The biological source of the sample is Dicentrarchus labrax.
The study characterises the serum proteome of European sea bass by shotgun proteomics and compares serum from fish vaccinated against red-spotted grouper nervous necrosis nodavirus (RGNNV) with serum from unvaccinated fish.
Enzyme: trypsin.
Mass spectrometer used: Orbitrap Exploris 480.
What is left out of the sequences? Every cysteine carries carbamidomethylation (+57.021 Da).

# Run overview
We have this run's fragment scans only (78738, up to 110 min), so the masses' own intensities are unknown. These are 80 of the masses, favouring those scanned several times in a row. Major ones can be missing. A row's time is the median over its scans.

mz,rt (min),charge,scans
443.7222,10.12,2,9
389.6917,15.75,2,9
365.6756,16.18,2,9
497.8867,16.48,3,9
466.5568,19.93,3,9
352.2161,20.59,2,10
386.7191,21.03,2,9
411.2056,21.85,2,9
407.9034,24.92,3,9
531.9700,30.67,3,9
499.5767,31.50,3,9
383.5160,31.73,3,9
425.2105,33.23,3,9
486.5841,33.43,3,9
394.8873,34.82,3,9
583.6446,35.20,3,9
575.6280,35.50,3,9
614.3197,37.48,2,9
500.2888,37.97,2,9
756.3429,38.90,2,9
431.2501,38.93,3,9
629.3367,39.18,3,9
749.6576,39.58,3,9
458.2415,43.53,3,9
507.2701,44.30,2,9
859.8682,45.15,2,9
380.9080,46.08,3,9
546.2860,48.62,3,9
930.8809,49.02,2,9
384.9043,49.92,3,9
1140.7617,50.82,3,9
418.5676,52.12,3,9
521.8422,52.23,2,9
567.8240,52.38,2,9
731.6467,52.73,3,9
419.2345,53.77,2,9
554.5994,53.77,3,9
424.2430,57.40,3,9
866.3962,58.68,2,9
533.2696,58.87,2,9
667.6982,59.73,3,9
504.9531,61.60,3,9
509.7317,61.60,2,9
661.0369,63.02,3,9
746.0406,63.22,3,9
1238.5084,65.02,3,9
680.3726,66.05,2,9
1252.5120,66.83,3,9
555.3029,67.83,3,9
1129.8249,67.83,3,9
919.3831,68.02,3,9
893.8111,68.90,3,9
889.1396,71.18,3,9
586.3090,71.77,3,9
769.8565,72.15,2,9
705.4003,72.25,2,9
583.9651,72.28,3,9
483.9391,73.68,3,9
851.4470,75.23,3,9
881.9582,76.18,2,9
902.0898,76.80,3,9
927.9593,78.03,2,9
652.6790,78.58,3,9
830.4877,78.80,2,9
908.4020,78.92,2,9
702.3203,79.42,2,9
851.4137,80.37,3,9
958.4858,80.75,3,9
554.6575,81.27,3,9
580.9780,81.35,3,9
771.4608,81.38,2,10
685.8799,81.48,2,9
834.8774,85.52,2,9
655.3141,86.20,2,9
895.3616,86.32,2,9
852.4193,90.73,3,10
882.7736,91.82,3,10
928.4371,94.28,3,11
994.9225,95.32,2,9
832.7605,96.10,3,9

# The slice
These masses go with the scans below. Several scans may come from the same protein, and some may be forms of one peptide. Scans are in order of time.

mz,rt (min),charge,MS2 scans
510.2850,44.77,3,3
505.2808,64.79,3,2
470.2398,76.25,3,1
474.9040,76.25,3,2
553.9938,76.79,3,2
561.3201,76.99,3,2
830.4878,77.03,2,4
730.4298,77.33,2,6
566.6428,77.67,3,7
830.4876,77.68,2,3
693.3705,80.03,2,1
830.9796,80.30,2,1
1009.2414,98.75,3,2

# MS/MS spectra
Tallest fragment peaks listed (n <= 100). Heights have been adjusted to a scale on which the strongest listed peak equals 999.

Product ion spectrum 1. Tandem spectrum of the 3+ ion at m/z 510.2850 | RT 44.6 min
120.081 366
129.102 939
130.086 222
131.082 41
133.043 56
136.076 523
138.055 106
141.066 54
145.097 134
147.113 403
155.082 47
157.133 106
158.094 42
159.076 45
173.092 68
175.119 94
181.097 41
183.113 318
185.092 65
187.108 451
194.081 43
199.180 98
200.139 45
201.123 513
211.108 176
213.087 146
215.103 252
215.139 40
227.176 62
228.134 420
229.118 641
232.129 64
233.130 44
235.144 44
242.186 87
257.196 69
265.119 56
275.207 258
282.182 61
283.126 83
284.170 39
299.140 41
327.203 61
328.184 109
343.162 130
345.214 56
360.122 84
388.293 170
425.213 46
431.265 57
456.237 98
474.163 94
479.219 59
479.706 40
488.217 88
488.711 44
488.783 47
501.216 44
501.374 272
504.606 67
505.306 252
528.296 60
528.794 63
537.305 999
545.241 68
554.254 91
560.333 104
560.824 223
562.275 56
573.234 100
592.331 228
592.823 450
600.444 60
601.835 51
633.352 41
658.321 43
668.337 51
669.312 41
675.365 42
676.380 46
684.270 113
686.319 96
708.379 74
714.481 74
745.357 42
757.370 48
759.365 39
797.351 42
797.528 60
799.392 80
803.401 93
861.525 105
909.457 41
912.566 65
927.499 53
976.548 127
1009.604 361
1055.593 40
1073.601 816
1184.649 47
Peptide: LDVQPDM(+15.99)NVLLKK
Conf.: 99%
Source protein: Serpin peptidase inhibitor, clade G (C1 inhibitor), member 1 (serping1, A0A8C4IUI1)
Labelled peaks:
* 537.305 = y9++
* 129.102 = y1-H2O
* 1073.601 = y9
* 229.118 = b2
* 201.123 = a2
* 187.108 = internal-DV-CO
* 592.823 = y10-NH3++
* 228.134 = internal-VQ
* 147.113 = y1
* 1009.604 = y9-CH4SO
* 501.374 = y4
* 275.207 = y2
* 215.103 = internal-DV
* 505.306 = y9-CH4SO++
* 592.331 = y10-H2O++
* 130.086 = y1-NH3
* 211.108 = b2-H2O
* 388.293 = y3
* 213.087 = internal-PD
* 343.162 = internal-DVQ
* 976.548 = y8
* 328.184 = b3
* 861.525 = y7
* 573.234 = internal-PDM(+15.99)NV
* 456.237 = b4
* 199.180 = internal-LL-CO
* 686.319 = internal-PDM(+15.99)NVL
* 474.163 = internal-PDM(+15.99)N
* 242.186 = internal-LK
* 360.122 = internal-PDM(+15.99)
* 708.379 = y12++
* 714.481 = y6
* 257.196 = y2-H2O
* 504.606 = parent-NH3+++
* 185.092 = internal-PD-CO
* 528.794 = y9-NH3++
* 227.176 = internal-LL
* 327.203 = internal-NVL
* 600.444 = y5
* 528.296 = y9-H2O++
* 797.528 = y7-CH4SO
* 431.265 = y7++
* 1184.649 = y10-NH3
* 488.783 = y8++
* 676.380 = y12-CH4SO++
* 200.139 = internal-VQ-CO
* 797.351 = b7-H2O
* 1055.593 = y9-H2O

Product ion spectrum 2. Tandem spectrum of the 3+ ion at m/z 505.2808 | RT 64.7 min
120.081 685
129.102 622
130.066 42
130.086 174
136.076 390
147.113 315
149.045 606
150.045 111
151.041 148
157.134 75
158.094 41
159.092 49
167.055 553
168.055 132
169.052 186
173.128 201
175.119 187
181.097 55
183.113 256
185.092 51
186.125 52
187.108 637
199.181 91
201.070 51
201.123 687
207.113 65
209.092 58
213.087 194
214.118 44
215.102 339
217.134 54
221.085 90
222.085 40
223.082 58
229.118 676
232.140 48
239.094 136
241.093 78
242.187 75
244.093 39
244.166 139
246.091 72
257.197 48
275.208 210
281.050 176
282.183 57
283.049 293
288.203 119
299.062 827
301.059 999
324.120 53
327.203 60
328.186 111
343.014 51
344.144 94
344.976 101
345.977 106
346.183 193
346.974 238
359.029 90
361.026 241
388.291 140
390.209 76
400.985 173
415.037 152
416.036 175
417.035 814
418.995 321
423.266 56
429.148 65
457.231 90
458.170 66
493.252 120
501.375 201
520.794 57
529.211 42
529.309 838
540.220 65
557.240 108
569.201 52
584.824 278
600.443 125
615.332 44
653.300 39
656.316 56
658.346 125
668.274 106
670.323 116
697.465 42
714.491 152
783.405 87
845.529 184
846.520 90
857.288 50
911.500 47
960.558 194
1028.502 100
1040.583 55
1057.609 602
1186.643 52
Compared with scan 1, this peptide measures about 15.01 Da lighter. Shared peaks include scan 1's b2, b3, y1, y2, y3, y4, y5 and y6.
Peptide: LDVQ(+0.98)PDMNVLLKK
Conf.: 99%
Source protein: Serpin peptidase inhibitor, clade G (C1 inhibitor), member 1 (serping1, A0A8C4IUI1)
Labelled peaks:
* 529.309 = y9++
* 201.123 = a2
* 229.118 = b2
* 129.102 = y1-H2O
* 1057.609 = y9
* 147.113 = y1
* 584.824 = y10-H2O++
* 275.208 = y2
* 501.375 = y4
* 960.558 = y8
* 845.529 = y7
* 130.086 = y1-NH3
* 714.491 = y6
* 388.291 = y3
* 600.443 = y5
* 670.323 = internal-PDMNVL
* 328.186 = b3
* 557.240 = internal-PDMNV
* 344.144 = internal-DVQ(+0.98)
* 457.231 = b4
* 458.170 = internal-PDMN
* 327.203 = internal-NVL
* 520.794 = y9-NH3++
* 423.266 = y7++
* 1040.583 = y9-NH3
* 1186.643 = y10
* 257.197 = y2-H2O
* 697.465 = y6-NH3

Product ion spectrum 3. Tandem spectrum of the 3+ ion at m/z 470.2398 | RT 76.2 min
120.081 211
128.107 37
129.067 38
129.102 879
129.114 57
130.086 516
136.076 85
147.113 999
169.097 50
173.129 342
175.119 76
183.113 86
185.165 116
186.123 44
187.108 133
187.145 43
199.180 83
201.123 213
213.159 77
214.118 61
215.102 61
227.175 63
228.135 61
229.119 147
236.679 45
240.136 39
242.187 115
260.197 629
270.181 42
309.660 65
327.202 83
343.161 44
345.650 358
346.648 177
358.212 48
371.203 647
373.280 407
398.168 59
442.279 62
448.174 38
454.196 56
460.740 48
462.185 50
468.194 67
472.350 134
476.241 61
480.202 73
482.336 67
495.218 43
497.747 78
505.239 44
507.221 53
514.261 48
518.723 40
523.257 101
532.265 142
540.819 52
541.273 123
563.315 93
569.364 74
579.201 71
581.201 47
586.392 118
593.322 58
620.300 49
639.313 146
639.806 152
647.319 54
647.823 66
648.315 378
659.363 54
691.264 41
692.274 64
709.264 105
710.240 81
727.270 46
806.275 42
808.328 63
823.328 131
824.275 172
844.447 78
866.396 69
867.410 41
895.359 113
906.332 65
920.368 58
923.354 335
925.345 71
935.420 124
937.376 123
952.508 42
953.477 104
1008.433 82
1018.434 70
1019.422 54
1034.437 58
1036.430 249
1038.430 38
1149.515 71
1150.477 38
Against scan 1, this peptide measures about 120.14 Da lighter. Recurring here: that scan's b2 and y1. Shifted by that mass, divided by the ion's charge: scan 1's y9 to 953.477 (y8 here), y12++ to 648.315 (y11++ here).
Peptide: LDVQPDMNVLLK and an aluminium ion in place of three protons (+23.958 Da), position not fixed by the fragments
Conf.: 90%
Source protein: Serpin peptidase inhibitor, clade G (C1 inhibitor), member 1 (serping1, A0A8C4IUI1)
Labelled peaks:
* 147.113 = y1
* 129.102 = y1-H2O
* 260.197 = y2
* 130.086 = y1-NH3
* 373.280 = y3
* 648.315 = y11++
* 1036.430 = b9
* 201.123 = a2
* 639.806 = y11-NH3++
* 229.119 = b2
* 639.313 = y11-H2O++
* 532.265 = y9-H2O++
* 472.350 = y4
* 187.108 = internal-DV-CO
* 823.328 = b7
* 937.376 = b8
* 541.273 = y9++
* 586.392 = y5
* 185.165 = internal-VL-CO
* 242.187 = y2-H2O
* 953.477 = y8
* 327.202 = internal-NVL
* 199.180 = internal-LL-CO
* 213.159 = internal-VL
* 569.364 = y5-NH3
* 1149.515 = b10
* 1018.434 = b9-H2O
* 692.274 = b6
* 227.175 = internal-LL
* 214.118 = internal-NV
* 228.135 = internal-VQ
* 215.102 = internal-DV
* 1019.422 = b9-NH3
* 581.201 = internal-PD(+23.96)MNV
* 236.679 = y4++
* 343.161 = internal-DVQ
* 186.123 = internal-NV-CO
* 187.145 = y3++

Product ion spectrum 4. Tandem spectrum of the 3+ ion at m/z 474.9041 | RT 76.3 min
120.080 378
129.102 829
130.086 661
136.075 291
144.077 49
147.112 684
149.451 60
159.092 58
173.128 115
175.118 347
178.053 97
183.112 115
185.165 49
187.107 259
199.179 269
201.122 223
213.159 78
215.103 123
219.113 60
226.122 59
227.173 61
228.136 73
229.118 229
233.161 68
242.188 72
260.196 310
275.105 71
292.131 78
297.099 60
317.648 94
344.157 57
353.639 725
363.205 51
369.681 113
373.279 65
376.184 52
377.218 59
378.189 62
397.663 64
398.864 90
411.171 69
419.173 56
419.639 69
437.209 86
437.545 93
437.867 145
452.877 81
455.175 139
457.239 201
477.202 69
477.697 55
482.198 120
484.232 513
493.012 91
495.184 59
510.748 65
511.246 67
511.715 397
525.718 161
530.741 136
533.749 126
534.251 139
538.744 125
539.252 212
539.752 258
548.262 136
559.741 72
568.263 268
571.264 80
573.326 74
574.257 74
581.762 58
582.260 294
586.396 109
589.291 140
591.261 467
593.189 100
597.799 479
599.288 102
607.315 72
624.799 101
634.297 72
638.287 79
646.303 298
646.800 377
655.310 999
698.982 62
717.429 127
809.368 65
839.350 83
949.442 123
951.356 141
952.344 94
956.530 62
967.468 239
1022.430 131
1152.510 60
Compared with scan 3, the neutral mass is about 13.99 Da heavier. The peaks in common include scan 3's b2, y1, y2, y3 and y5. Moved by the same mass, divided by the ion's charge: that scan's b8 to 951.356, y8 to 967.468, y9++ to 548.262, y11++ to 655.310.
Peptide: LDVQPDMNVLLK + a calcium ion in place of two protons (+37.947 Da) (site open)
Conf.: 90%
Source protein: Serpin peptidase inhibitor, clade G (C1 inhibitor), member 1 (serping1, A0A8C4IUI1)
Labelled peaks:
* 655.310 = y11++
* 129.102 = y1-H2O
* 147.112 = y1
* 130.086 = y1-NH3
* 484.232 = y8++
* 597.799 = y10++
* 646.800 = y11-NH3++
* 260.196 = y2
* 646.303 = y11-H2O++
* 539.752 = y9-NH3++
* 967.468 = y8
* 229.118 = b2
* 201.122 = a2
* 539.252 = y9-H2O++
* 951.356 = b8
* 589.291 = y10-NH3++
* 548.262 = y9++
* 717.429 = y6
* 949.442 = y8-H2O
* 586.396 = y5
* 437.545 = y11+++ 13C
* 398.864 = y10+++
* 437.209 = y11+++
* 242.188 = y2-H2O
* 373.279 = y3

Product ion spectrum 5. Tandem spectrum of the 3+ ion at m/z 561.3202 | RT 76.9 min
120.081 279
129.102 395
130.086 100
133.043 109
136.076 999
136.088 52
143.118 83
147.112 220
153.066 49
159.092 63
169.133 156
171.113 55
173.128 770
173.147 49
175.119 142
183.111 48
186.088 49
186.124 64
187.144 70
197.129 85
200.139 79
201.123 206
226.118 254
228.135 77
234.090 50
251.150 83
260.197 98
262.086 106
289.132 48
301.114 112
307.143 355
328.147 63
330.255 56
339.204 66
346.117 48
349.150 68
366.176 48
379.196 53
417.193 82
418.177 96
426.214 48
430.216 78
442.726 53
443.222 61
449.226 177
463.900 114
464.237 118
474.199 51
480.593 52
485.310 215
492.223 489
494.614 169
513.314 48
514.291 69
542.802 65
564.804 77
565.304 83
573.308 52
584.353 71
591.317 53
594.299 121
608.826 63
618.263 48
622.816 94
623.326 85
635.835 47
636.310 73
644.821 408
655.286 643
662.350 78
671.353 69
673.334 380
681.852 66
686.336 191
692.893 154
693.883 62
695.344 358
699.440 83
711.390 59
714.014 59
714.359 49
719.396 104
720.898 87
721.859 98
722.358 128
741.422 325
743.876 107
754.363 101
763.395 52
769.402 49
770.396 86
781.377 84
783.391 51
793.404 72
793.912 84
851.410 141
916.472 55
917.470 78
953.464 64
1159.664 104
Peptide: TVPPQPLEVTLPQIK + a sodium ion in place of a proton (+21.982 Da) (site open)
Conf.: 75%
Not ruled out: another sequence or form (confidence 25%)
Source protein: Serpin peptidase inhibitor, clade G (C1 inhibitor), member 1 (serping1, A0A8C4IUI1), if the peptide is right
Labelled peaks:
* 173.128 = a2
* 129.102 = y1-H2O
* 741.422 = y13++
* 147.112 = y1
* 485.310 = y4
* 201.123 = b2
* 494.614 = y13+++
* 692.893 = y12++
* 1159.664 = y10
* 130.086 = y1-NH3
* 260.197 = y2
* 699.440 = y6
* 183.111 = b2-H2O

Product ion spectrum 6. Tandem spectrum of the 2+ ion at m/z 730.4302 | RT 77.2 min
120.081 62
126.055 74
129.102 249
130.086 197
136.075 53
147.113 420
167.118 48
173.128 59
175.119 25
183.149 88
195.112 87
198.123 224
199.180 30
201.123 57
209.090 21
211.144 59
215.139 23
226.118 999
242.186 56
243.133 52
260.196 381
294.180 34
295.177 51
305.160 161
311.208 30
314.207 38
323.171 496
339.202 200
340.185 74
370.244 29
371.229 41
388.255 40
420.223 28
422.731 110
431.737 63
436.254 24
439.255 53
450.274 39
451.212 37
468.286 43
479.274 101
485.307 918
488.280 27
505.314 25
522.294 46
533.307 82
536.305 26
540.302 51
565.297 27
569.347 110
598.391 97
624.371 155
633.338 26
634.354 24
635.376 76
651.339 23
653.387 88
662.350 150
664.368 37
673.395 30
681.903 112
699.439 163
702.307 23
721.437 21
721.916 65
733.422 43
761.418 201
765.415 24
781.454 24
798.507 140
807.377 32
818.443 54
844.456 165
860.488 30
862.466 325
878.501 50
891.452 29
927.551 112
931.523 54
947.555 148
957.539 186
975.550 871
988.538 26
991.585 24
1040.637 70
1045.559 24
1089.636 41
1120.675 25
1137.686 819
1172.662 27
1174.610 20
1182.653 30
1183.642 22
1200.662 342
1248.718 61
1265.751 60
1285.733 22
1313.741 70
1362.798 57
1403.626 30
Peptide: PPQPLEVTLPQIK
Conf.: 99%
Source protein: Serpin peptidase inhibitor, clade G (C1 inhibitor), member 1 (serping1, A0A8C4IUI1)
Labelled peaks:
* 226.118 = internal-PQ
* 485.307 = y4
* 975.550 = b9
* 1137.686 = y10
* 323.171 = b3
* 147.113 = y1
* 260.196 = y2
* 1200.662 = b11
* 862.466 = b8
* 129.102 = y1-H2O
* 198.123 = internal-PQ-CO
* 761.418 = b7
* 339.202 = internal-QPL
* 130.086 = y1-NH3
* 957.539 = b9-H2O
* 844.456 = b8-H2O
* 699.439 = y6
* 305.160 = b3-H2O
* 624.371 = y11-H2O++
* 662.350 = b6
* 947.555 = a9
* 798.507 = y7
* 927.551 = y8
* 681.903 = y12++
* 569.347 = y10++
* 598.391 = y5
* 183.149 = internal-PL-CO
* 653.387 = internal-PLEVTL
* 195.112 = b2
* 533.307 = b5
* 340.185 = internal-PLE
* 1040.637 = y9
* 1313.741 = b12
* 721.916 = parent-NH3++
* 1248.718 = y11-NH3
* 1265.751 = y11
* 211.144 = internal-PL
* 173.128 = internal-VT-CO
* 1362.798 = y12
* 201.123 = internal-VT
* 242.186 = y2-H2O
* 439.255 = internal-PLEV
* 243.133 = internal-LE
* 295.177 = a3
* 540.302 = internal-PLEVT
* 167.118 = a2
* 733.422 = a7
* 371.229 = y3-NH3
* 388.255 = y3
* 314.207 = internal-VTL
* 664.368 = internal-PQPLEV
* 673.395 = y12-NH3++
* 1182.653 = b11-H2O
* 370.244 = y3-H2O
* 420.223 = b4
* 1172.662 = a11
* 565.297 = internal-PQPLE
* 505.314 = a5
* 634.354 = a6
* 436.254 = internal-PQPL
* 215.139 = internal-TL
* 1183.642 = b11-NH3

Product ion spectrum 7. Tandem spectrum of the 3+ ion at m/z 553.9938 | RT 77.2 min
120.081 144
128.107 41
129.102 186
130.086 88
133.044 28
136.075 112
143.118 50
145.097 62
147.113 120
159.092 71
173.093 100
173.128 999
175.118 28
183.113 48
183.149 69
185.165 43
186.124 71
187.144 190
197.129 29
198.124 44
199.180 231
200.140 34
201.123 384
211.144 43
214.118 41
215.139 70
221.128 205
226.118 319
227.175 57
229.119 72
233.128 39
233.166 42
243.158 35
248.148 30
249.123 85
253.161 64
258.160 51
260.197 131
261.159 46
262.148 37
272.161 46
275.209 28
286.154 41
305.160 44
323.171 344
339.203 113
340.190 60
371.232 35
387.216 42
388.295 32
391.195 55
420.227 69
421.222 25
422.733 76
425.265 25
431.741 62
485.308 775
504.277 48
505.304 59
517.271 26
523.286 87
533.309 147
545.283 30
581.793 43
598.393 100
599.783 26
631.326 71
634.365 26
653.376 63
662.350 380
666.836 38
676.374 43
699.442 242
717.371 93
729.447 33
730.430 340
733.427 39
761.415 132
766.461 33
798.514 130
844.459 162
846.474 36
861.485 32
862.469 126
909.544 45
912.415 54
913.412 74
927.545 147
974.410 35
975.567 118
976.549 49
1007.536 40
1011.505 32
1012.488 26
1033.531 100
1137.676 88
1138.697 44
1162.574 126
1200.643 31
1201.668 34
Against scan 6, the neutral mass is about 200.11 Da heavier. Recurring here: that scan's y1, y2, y4, y5, y6, y7, y8 and y10. Moved by the same mass: scan 6's b3 to 523.286 (b5 here), b5 to 733.427 (b7 here), b6 to 862.469 (b8 here).
Peptide: TVPPQPLEVTLPQIK
Conf.: 99%
Source protein: Serpin peptidase inhibitor, clade G (C1 inhibitor), member 1 (serping1, A0A8C4IUI1)
Labelled peaks:
* 173.128 = a2
* 485.308 = y4
* 201.123 = b2
* 662.350 = internal-PPQPLE
* 323.171 = internal-PPQ
* 730.430 = y13++
* 226.118 = internal-PQ
* 699.442 = y6
* 187.144 = internal-TL-CO
* 129.102 = y1-H2O
* 844.459 = b8-H2O
* 533.309 = internal-PPQPL
* 927.545 = y8
* 260.197 = y2
* 798.514 = y7
* 862.469 = b8
* 147.113 = y1
* 339.203 = internal-QPL
* 598.393 = y5
* 130.086 = y1-NH3
* 1137.676 = y10
* 523.286 = b5
* 229.119 = internal-EV
* 215.139 = internal-TL
* 183.149 = internal-PL-CO
* 420.227 = internal-PPQP
* 340.190 = internal-PLE
* 183.113 = b2-H2O
* 909.544 = y8-H2O
* 198.124 = internal-PQ-CO
* 211.144 = internal-PL
* 733.427 = b7
* 243.158 = y4++
* 371.232 = y3-NH3
* 197.129 = internal-VP
Likely also present: ILTAVEGDCDVVLKK (3+), giving b2 227.175, y2 275.209, y3 388.295, y7 861.485, y9 1033.531, y10 1162.574

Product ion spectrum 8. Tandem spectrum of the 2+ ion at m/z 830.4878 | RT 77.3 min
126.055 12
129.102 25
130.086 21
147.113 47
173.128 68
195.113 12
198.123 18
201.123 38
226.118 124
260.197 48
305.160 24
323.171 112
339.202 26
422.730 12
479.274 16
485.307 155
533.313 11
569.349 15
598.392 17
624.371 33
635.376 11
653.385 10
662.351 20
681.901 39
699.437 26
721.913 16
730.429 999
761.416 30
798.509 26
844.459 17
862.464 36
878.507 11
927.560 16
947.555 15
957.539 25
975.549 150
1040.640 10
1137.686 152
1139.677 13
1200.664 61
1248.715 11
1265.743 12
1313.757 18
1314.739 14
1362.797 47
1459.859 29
The same neutral mass as scan 7, at another charge and at about the same time. Shared peaks include scan 7's y1, y2, y4, y5, y6, y7, y10 and y13++.
Peptide: TVPPQPLEVTLPQIK
Conf.: 99%
Source protein: Serpin peptidase inhibitor, clade G (C1 inhibitor), member 1 (serping1, A0A8C4IUI1)
Labelled peaks:
* 730.429 = y13++
* 485.307 = y4
* 1137.686 = y10
* 226.118 = internal-PQ
* 323.171 = internal-PPQ
* 173.128 = a2
* 260.197 = y2
* 147.113 = y1
* 1362.797 = y12
* 681.901 = y12++
* 201.123 = b2
* 862.464 = b8
* 624.371 = y11-H2O++
* 1459.859 = y13
* 339.202 = internal-QPL
* 699.437 = y6
* 798.509 = y7
* 129.102 = y1-H2O
* 130.086 = y1-NH3
* 662.351 = internal-PPQPLE
* 198.123 = internal-PQ-CO
* 598.392 = y5
* 844.459 = b8-H2O
* 721.913 = y13-NH3++
* 569.349 = y10++
* 1265.743 = y11
* 195.113 = internal-PP
* 1248.715 = y11-NH3
* 653.385 = internal-PLEVTL
* 1040.640 = y9

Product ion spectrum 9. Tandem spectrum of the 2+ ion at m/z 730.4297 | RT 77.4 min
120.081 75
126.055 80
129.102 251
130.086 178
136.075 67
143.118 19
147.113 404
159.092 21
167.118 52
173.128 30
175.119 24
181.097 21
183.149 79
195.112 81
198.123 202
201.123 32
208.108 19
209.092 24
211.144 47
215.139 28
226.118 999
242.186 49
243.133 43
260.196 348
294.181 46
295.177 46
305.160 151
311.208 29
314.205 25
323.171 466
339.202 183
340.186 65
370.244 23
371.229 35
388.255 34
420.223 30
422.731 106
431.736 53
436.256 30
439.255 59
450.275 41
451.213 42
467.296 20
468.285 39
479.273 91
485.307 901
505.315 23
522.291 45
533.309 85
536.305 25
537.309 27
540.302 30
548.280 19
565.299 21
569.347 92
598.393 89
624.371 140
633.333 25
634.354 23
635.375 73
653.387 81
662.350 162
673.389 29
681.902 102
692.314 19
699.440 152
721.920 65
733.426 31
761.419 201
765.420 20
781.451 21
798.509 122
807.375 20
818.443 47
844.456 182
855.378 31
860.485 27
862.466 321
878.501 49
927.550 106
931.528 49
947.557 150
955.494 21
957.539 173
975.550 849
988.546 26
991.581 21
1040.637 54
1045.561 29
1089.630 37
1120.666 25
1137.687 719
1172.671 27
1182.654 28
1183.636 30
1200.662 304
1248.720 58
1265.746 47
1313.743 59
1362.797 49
Same precursor as scan 6 and at about the same time. Recurring here: scan 6's y7, y8, y9, y10, y10++, y11, y12 and y12++.
Peptide: PPQPLEVTLPQIK
Conf.: 99%
Source protein: Serpin peptidase inhibitor, clade G (C1 inhibitor), member 1 (serping1, A0A8C4IUI1)
Labelled peaks:
* 226.118 = internal-PQ
* 485.307 = y4
* 975.550 = b9
* 1137.687 = y10
* 323.171 = b3
* 147.113 = y1
* 260.196 = y2
* 862.466 = b8
* 1200.662 = b11
* 129.102 = y1-H2O
* 198.123 = internal-PQ-CO
* 761.419 = b7
* 339.202 = internal-QPL
* 844.456 = b8-H2O
* 130.086 = y1-NH3
* 957.539 = b9-H2O
* 662.350 = b6
* 699.440 = y6
* 305.160 = b3-H2O
* 947.557 = a9
* 624.371 = y11-H2O++
* 798.509 = y7
* 927.550 = y8
* 681.902 = y12++
* 569.347 = y10++
* 598.393 = y5
* 533.309 = b5
* 195.112 = b2
* 653.387 = internal-PLEVTL
* 183.149 = internal-PL-CO
* 340.186 = internal-PLE
* 721.920 = parent-NH3++
* 439.255 = internal-PLEV
* 1313.743 = b12
* 1248.720 = y11-NH3
* 1040.637 = y9
* 167.118 = a2
* 242.186 = y2-H2O
* 1362.797 = y12
* 211.144 = internal-PL
* 1265.746 = y11
* 295.177 = a3
* 243.133 = internal-LE
* 468.285 = y4-NH3
* 371.229 = y3-NH3
* 388.255 = y3
* 201.123 = internal-VT
* 733.426 = a7
* 540.302 = internal-PLEVT
* 436.256 = internal-PQPL
* 173.128 = internal-VT-CO
* 1183.636 = b11-NH3
* 420.223 = b4
* 673.389 = y12-NH3++
* 215.139 = internal-TL
* 1182.654 = b11-H2O
* 1172.671 = a11
* 314.205 = internal-VTL
* 1120.666 = y10-NH3
* 634.354 = a6
* 505.315 = a5
* 370.244 = y3-H2O
* 565.299 = internal-PQPLE
* 467.296 = y4-H2O

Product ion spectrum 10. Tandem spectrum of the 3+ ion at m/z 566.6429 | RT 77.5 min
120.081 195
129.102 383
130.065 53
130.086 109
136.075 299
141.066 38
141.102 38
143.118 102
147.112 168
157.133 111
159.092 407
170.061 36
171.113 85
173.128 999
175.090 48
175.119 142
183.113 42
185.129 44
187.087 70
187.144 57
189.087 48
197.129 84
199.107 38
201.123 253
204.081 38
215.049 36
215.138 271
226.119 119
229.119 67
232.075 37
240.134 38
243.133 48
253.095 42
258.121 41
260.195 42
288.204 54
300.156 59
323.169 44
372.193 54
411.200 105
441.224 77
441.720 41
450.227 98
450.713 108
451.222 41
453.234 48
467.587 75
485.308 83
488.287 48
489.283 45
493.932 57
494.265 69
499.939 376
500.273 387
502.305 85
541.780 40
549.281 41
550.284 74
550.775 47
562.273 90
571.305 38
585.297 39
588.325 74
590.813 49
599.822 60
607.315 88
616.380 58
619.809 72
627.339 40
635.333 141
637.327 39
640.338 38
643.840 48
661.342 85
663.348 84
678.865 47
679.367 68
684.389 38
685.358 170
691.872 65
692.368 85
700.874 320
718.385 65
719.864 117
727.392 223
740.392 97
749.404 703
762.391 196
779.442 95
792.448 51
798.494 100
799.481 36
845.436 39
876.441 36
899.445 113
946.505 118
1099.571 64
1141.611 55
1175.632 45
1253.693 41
Compared with scan 8, this peptide measures about 37.95 Da heavier. Recurring here: that scan's b2, y1, y2 and y4. Shifted by that mass, divided by the ion's charge: that scan's y10 to 1175.632, y10++ to 588.325, y12++ to 700.874, y13++ to 749.404.
Peptide: TVPPQPLEVTLPQIK + a calcium ion in place of two protons (+37.947 Da) (site open)
Conf.: 90%
Source protein: Serpin peptidase inhibitor, clade G (C1 inhibitor), member 1 (serping1, A0A8C4IUI1)
Labelled peaks:
* 173.128 = a2
* 749.404 = y13++
* 500.273 = y13+++ 13C
* 129.102 = y1-H2O
* 499.939 = y13+++
* 700.874 = y12++
* 201.123 = b2
* 147.112 = y1
* 130.086 = y1-NH3
* 740.392 = y13-H2O++
* 692.368 = y12-NH3++
* 485.308 = y4
* 467.587 = y12+++
* 588.325 = y10++
* 691.872 = y12-H2O++
* 643.840 = y11-NH3++
* 1175.632 = y10
* 323.169 = internal-PPQ
* 260.195 = y2
* 183.113 = b2-H2O

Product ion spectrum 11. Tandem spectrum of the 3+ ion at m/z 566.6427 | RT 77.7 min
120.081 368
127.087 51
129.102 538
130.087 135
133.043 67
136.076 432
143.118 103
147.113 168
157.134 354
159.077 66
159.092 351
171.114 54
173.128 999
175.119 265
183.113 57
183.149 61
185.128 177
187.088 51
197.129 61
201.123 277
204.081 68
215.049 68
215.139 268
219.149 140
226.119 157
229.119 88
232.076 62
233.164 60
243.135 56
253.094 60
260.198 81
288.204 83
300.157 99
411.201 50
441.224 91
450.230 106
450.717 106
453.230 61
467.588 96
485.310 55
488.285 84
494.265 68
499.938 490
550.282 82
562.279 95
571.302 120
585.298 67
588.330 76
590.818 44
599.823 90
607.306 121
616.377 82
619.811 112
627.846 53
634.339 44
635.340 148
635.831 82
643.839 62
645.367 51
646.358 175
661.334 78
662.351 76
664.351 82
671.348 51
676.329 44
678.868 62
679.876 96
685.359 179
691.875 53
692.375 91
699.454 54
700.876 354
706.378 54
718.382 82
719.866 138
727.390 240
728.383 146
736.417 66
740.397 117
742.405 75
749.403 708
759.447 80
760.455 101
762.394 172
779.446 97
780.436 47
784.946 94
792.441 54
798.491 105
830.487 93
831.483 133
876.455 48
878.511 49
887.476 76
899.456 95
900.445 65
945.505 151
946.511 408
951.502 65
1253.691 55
Peptide: TVPPQPLEVTLPQIK with a calcium ion in place of two protons (+37.947 Da) (unlocalised)
Conf.: 40%
Not ruled out: another sequence or form (confidence 60%)
Source protein: Serpin peptidase inhibitor, clade G (C1 inhibitor), member 1 (serping1, A0A8C4IUI1), if the peptide is right
Labelled peaks:
* 173.128 = a2
* 749.403 = y13++
* 129.102 = y1-H2O
* 499.938 = y13+++
* 700.876 = y12++
* 201.123 = b2
* 147.113 = y1
* 130.087 = y1-NH3
* 740.397 = y13-H2O++
* 467.588 = y12+++
* 260.198 = y2
* 643.839 = y11-NH3++
* 183.113 = b2-H2O
* 485.310 = y4
* 691.875 = y12-H2O++

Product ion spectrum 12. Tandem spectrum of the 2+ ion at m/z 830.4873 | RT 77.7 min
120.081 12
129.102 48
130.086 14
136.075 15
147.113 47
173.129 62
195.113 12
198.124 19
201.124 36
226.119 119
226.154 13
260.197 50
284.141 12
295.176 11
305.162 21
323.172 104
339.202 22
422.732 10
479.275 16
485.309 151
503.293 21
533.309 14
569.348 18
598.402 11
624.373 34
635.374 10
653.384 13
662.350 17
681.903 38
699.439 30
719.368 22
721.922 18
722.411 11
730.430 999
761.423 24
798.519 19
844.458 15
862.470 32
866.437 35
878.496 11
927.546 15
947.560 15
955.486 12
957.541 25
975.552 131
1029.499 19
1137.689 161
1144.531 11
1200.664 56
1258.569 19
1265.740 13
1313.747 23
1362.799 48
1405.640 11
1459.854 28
The same neutral mass as scan 7, at another charge and at about the same time. The peaks in common include scan 7's b8, y1, y2, y4, y6, y8, y10 and y13++.
Peptide: TVPPQPLEVTLPQIK
Conf.: 99%
Source protein: Serpin peptidase inhibitor, clade G (C1 inhibitor), member 1 (serping1, A0A8C4IUI1)
Labelled peaks:
* 730.430 = y13++
* 1137.689 = y10
* 485.309 = y4
* 226.119 = internal-PQ
* 323.172 = internal-PPQ
* 173.129 = a2
* 260.197 = y2
* 129.102 = y1-H2O
* 1362.799 = y12
* 147.113 = y1
* 681.903 = y12++
* 201.124 = b2
* 624.373 = y11-H2O++
* 862.470 = b8
* 699.439 = y6
* 1459.854 = y13
* 339.202 = internal-QPL
* 198.124 = internal-PQ-CO
* 721.922 = y13-NH3++
* 569.348 = y10++
* 662.350 = internal-PPQPLE
* 927.546 = y8
* 844.458 = b8-H2O
* 533.309 = internal-PPQPL
* 130.086 = y1-NH3
* 1265.740 = y11
* 653.384 = internal-PLEVTL
* 195.113 = internal-PP
Likely also present: KPWEVTVDKFNDYFTDLNTR (3+), giving b2 226.154, y4 503.293, y6 719.368, y7 866.437, b8 955.486, y8 1029.499, y9 1144.531, y10 1258.569, y11 1405.640

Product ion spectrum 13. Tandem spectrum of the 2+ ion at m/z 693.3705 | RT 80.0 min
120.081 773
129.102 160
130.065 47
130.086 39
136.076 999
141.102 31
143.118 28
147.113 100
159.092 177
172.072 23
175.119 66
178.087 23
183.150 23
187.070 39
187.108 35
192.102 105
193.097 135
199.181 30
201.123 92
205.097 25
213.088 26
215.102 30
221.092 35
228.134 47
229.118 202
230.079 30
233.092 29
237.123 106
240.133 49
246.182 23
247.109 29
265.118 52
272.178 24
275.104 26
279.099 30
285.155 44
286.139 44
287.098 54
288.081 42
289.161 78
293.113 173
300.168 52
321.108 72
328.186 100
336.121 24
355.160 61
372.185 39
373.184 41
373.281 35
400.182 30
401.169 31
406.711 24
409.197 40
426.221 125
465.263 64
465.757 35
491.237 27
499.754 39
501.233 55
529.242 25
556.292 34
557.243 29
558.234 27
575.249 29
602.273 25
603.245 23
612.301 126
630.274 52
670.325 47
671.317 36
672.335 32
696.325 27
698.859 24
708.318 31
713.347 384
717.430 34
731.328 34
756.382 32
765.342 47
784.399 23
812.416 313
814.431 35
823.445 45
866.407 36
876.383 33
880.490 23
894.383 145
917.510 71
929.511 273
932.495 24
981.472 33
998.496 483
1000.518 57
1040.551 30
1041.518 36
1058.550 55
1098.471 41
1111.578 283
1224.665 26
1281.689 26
Compared with scan 2, this peptide measures about 128.09 Da lighter. Recurring here: that scan's b2, b3 and y1. Shifted by that mass, divided by the ion's charge: scan 2's y4 to 373.281 (y3 here), y7 to 717.430 (y6 here), y9 to 929.511 (y8 here), y9++ to 465.263 (y8++ here), y10 to 1058.550 (y9 here).
Peptide: LDVQ(+0.98)PDMNVLLK
Conf.: 75%
Not ruled out: another sequence or form (confidence 25%)
Source protein: Serpin peptidase inhibitor, clade G (C1 inhibitor), member 1 (serping1, A0A8C4IUI1), if the peptide is right
Labelled peaks:
* 929.511 = y8
* 229.118 = b2
* 129.102 = y1-H2O
* 147.113 = y1
* 328.186 = b3
* 201.123 = a2
* 465.263 = y8++
* 1058.550 = y9
* 130.086 = y1-NH3
* 1041.518 = y9-NH3
* 373.281 = y3
* 717.430 = y6
* 1040.551 = y9-H2O

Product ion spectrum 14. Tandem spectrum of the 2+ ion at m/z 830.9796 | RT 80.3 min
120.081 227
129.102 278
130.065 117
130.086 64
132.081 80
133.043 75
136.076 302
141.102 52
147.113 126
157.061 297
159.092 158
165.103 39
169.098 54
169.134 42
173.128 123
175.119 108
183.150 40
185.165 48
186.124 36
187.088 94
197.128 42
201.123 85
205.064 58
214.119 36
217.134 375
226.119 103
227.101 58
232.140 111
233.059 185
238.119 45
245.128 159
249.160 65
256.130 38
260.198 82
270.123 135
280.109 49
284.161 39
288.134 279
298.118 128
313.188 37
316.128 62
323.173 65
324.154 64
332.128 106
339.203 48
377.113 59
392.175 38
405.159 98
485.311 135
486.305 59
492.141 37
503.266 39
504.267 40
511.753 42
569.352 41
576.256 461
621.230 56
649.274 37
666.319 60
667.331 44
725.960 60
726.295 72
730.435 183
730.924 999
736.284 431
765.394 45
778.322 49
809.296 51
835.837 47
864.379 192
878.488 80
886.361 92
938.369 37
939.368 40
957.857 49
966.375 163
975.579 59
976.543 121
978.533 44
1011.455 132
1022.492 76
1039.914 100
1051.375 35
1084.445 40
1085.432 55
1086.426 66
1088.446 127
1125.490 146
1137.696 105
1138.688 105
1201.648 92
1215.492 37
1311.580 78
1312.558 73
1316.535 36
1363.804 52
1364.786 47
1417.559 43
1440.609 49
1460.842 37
Against scan 8, the neutral mass is about 0.98 Da heavier. Shared peaks include scan 8's b2, y1, y2, y4, y10 and y10++. Shifted by that mass, divided by the ion's charge: that scan's y12 to 1363.804, y13 to 1460.842, y13++ to 730.924.
Peptide: TVPPQ(+0.98)PLEVTLPQIK
Conf.: 55%
Not ruled out: another sequence or form (confidence 45%)
Source protein: Serpin peptidase inhibitor, clade G (C1 inhibitor), member 1 (serping1, A0A8C4IUI1), if the peptide is right
Labelled peaks:
* 730.924 = y13++
* 129.102 = y1-H2O
* 485.311 = y4
* 147.113 = y1
* 173.128 = a2
* 1137.696 = y10
* 201.123 = b2
* 260.198 = y2
* 130.086 = y1-NH3
* 1363.804 = y12
* 569.352 = y10++
* 1460.842 = y13

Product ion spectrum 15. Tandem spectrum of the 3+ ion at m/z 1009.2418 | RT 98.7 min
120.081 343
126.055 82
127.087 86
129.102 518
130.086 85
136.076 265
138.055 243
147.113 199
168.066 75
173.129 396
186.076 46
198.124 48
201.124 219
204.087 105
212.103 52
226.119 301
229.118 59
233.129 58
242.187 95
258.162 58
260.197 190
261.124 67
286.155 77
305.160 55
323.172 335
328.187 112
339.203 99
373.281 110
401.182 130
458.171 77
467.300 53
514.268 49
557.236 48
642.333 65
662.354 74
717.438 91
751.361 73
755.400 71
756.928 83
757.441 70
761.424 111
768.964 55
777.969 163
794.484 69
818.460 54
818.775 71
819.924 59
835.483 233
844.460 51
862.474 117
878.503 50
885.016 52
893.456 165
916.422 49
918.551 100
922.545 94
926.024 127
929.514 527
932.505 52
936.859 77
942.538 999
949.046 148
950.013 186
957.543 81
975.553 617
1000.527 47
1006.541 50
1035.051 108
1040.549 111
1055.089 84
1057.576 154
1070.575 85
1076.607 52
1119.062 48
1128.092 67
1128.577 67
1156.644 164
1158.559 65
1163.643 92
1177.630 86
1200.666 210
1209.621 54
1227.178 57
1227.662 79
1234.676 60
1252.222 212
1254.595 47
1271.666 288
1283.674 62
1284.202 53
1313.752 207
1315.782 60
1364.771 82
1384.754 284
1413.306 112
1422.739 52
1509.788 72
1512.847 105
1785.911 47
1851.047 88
Relative to scan 8, this peptide measures about 1365.74 Da heavier. The peaks in common include scan 8's b2, b8, y1 and y2. Shifted by that mass, divided by the ion's charge: scan 8's y4 to 1851.047 (y16 here), y10++ to 1252.222 (y22++ here), y12++ to 1364.771 (y24++ here), y13++ to 1413.306 (y25++ here).
Peptide: TVPPQPLEVTLPQIKLDVQPDMNVLLK
Conf.: 99%
Source protein: Serpin peptidase inhibitor, clade G (C1 inhibitor), member 1 (serping1, A0A8C4IUI1)
Labelled peaks:
* 942.538 = y25+++
* 975.553 = y26+++
* 929.514 = y8
* 129.102 = y1-H2O
* 173.129 = a2
* 323.172 = internal-PPQ
* 1271.666 = y11
* 1384.754 = y12
* 201.124 = b2
* 1252.222 = y22++
* 147.113 = y1
* 260.197 = y2
* 1156.644 = y10
* 1057.576 = y9
* 926.024 = y16++
* 862.474 = b8
* 328.187 = internal-LDV
* 1413.306 = y25++
* 1040.549 = y9-NH3
* 373.281 = y3
* 1512.847 = y13
* 339.203 = internal-QPL
* 242.187 = y2-H2O
* 717.438 = y6
* 1851.047 = y16
* 130.086 = y1-NH3
* 756.928 = y13++
* 1364.771 = y24++
* 458.171 = internal-PDMN
* 662.354 = internal-PPQPLE
* 467.300 = internal-PQIK
* 844.460 = b8-H2O

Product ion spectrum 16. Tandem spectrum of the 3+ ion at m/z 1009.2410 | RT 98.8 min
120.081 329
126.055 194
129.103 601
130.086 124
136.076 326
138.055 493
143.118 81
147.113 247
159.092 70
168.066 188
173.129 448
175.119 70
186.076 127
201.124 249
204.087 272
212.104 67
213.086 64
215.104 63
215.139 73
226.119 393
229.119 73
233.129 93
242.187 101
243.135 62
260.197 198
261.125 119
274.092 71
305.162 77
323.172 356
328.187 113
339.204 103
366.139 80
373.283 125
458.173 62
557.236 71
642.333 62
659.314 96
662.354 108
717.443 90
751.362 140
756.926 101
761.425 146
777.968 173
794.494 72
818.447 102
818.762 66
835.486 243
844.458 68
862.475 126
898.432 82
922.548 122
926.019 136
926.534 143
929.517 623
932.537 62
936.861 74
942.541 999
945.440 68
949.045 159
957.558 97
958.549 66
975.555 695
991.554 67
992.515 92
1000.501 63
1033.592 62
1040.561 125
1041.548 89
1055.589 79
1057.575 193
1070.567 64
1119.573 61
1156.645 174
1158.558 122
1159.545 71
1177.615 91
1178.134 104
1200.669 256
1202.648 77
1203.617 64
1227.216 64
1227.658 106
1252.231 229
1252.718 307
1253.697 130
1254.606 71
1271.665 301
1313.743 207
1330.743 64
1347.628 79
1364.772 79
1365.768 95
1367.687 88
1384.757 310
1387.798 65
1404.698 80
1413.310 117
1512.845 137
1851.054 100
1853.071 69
Same precursor as scan 15 and at about the same time. Recurring here: that scan's y13++, y16, y16++, y22++, y24++, y25++, y25+++ and y26+++.
Peptide: TVPPQPLEVTLPQIKLDVQPDMNVLLK
Conf.: 99%
Source protein: Serpin peptidase inhibitor, clade G (C1 inhibitor), member 1 (serping1, A0A8C4IUI1)
Labelled peaks:
* 942.541 = y25+++
* 975.555 = y26+++
* 929.517 = y8
* 129.103 = y1-H2O
* 173.129 = a2
* 323.172 = internal-PPQ
* 1384.757 = y12
* 1271.665 = y11
* 201.124 = b2
* 147.113 = y1
* 1252.231 = y22++
* 260.197 = y2
* 1057.575 = y9
* 1156.645 = y10
* 926.534 = b17-H2O++
* 1512.845 = y13
* 926.019 = y16++
* 862.475 = b8
* 373.283 = y3
* 1040.561 = y9-NH3
* 130.086 = y1-NH3
* 1413.310 = y25++
* 328.187 = internal-LDV
* 662.354 = internal-PPQPLE
* 339.204 = internal-QPL
* 756.926 = y13++
* 242.187 = y2-H2O
* 1851.054 = y16
* 717.443 = y6
* 1364.772 = y24++
* 1853.071 = b17-NH3
* 844.458 = b8-H2O
* 458.173 = internal-PDMN

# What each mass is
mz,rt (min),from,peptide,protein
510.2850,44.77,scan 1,LDVQPDM(+15.99)NVLLKK,serping1
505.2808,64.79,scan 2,LDVQ(+0.98)PDMNVLLKK,serping1
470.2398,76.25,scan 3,"LDVQPDMNVLLK, carrying an aluminium ion in place of three protons (+23.958 Da) at an undetermined site",serping1
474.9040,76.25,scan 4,"LDVQPDMNVLLK and a calcium ion in place of two protons (+37.947 Da), position not fixed by the fragments",serping1
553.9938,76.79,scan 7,TVPPQPLEVTLPQIK,serping1
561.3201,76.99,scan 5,"TVPPQPLEVTLPQIK and a sodium ion in place of a proton (+21.982 Da), position not fixed by the fragments (uncertain)","serping1, if the peptide is right"
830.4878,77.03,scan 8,TVPPQPLEVTLPQIK,serping1
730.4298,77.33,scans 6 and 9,PPQPLEVTLPQIK,serping1
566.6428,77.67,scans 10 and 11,"TVPPQPLEVTLPQIK plus a calcium ion in place of two protons (+37.947 Da), site not determined",serping1
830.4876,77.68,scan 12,TVPPQPLEVTLPQIK,serping1
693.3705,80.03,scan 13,LDVQ(+0.98)PDMNVLLK (uncertain),"serping1, if the peptide is right"
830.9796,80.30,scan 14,TVPPQ(+0.98)PLEVTLPQIK (uncertain),"serping1, if the peptide is right"
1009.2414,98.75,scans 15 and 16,TVPPQPLEVTLPQIKLDVQPDMNVLLK,serping1

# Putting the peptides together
- Scans 1, 2, 3, 4, 6, 7, 8, 9, 10, 12, 15 and 16: 5 peptides of Serpin peptidase inhibitor, clade G (C1 inhibitor), member 1 (serping1, A0A8C4IUI1). These scans cover residues 488-515 of its 598 residues. Scans 5, 11, 13 and 14 may belong here too.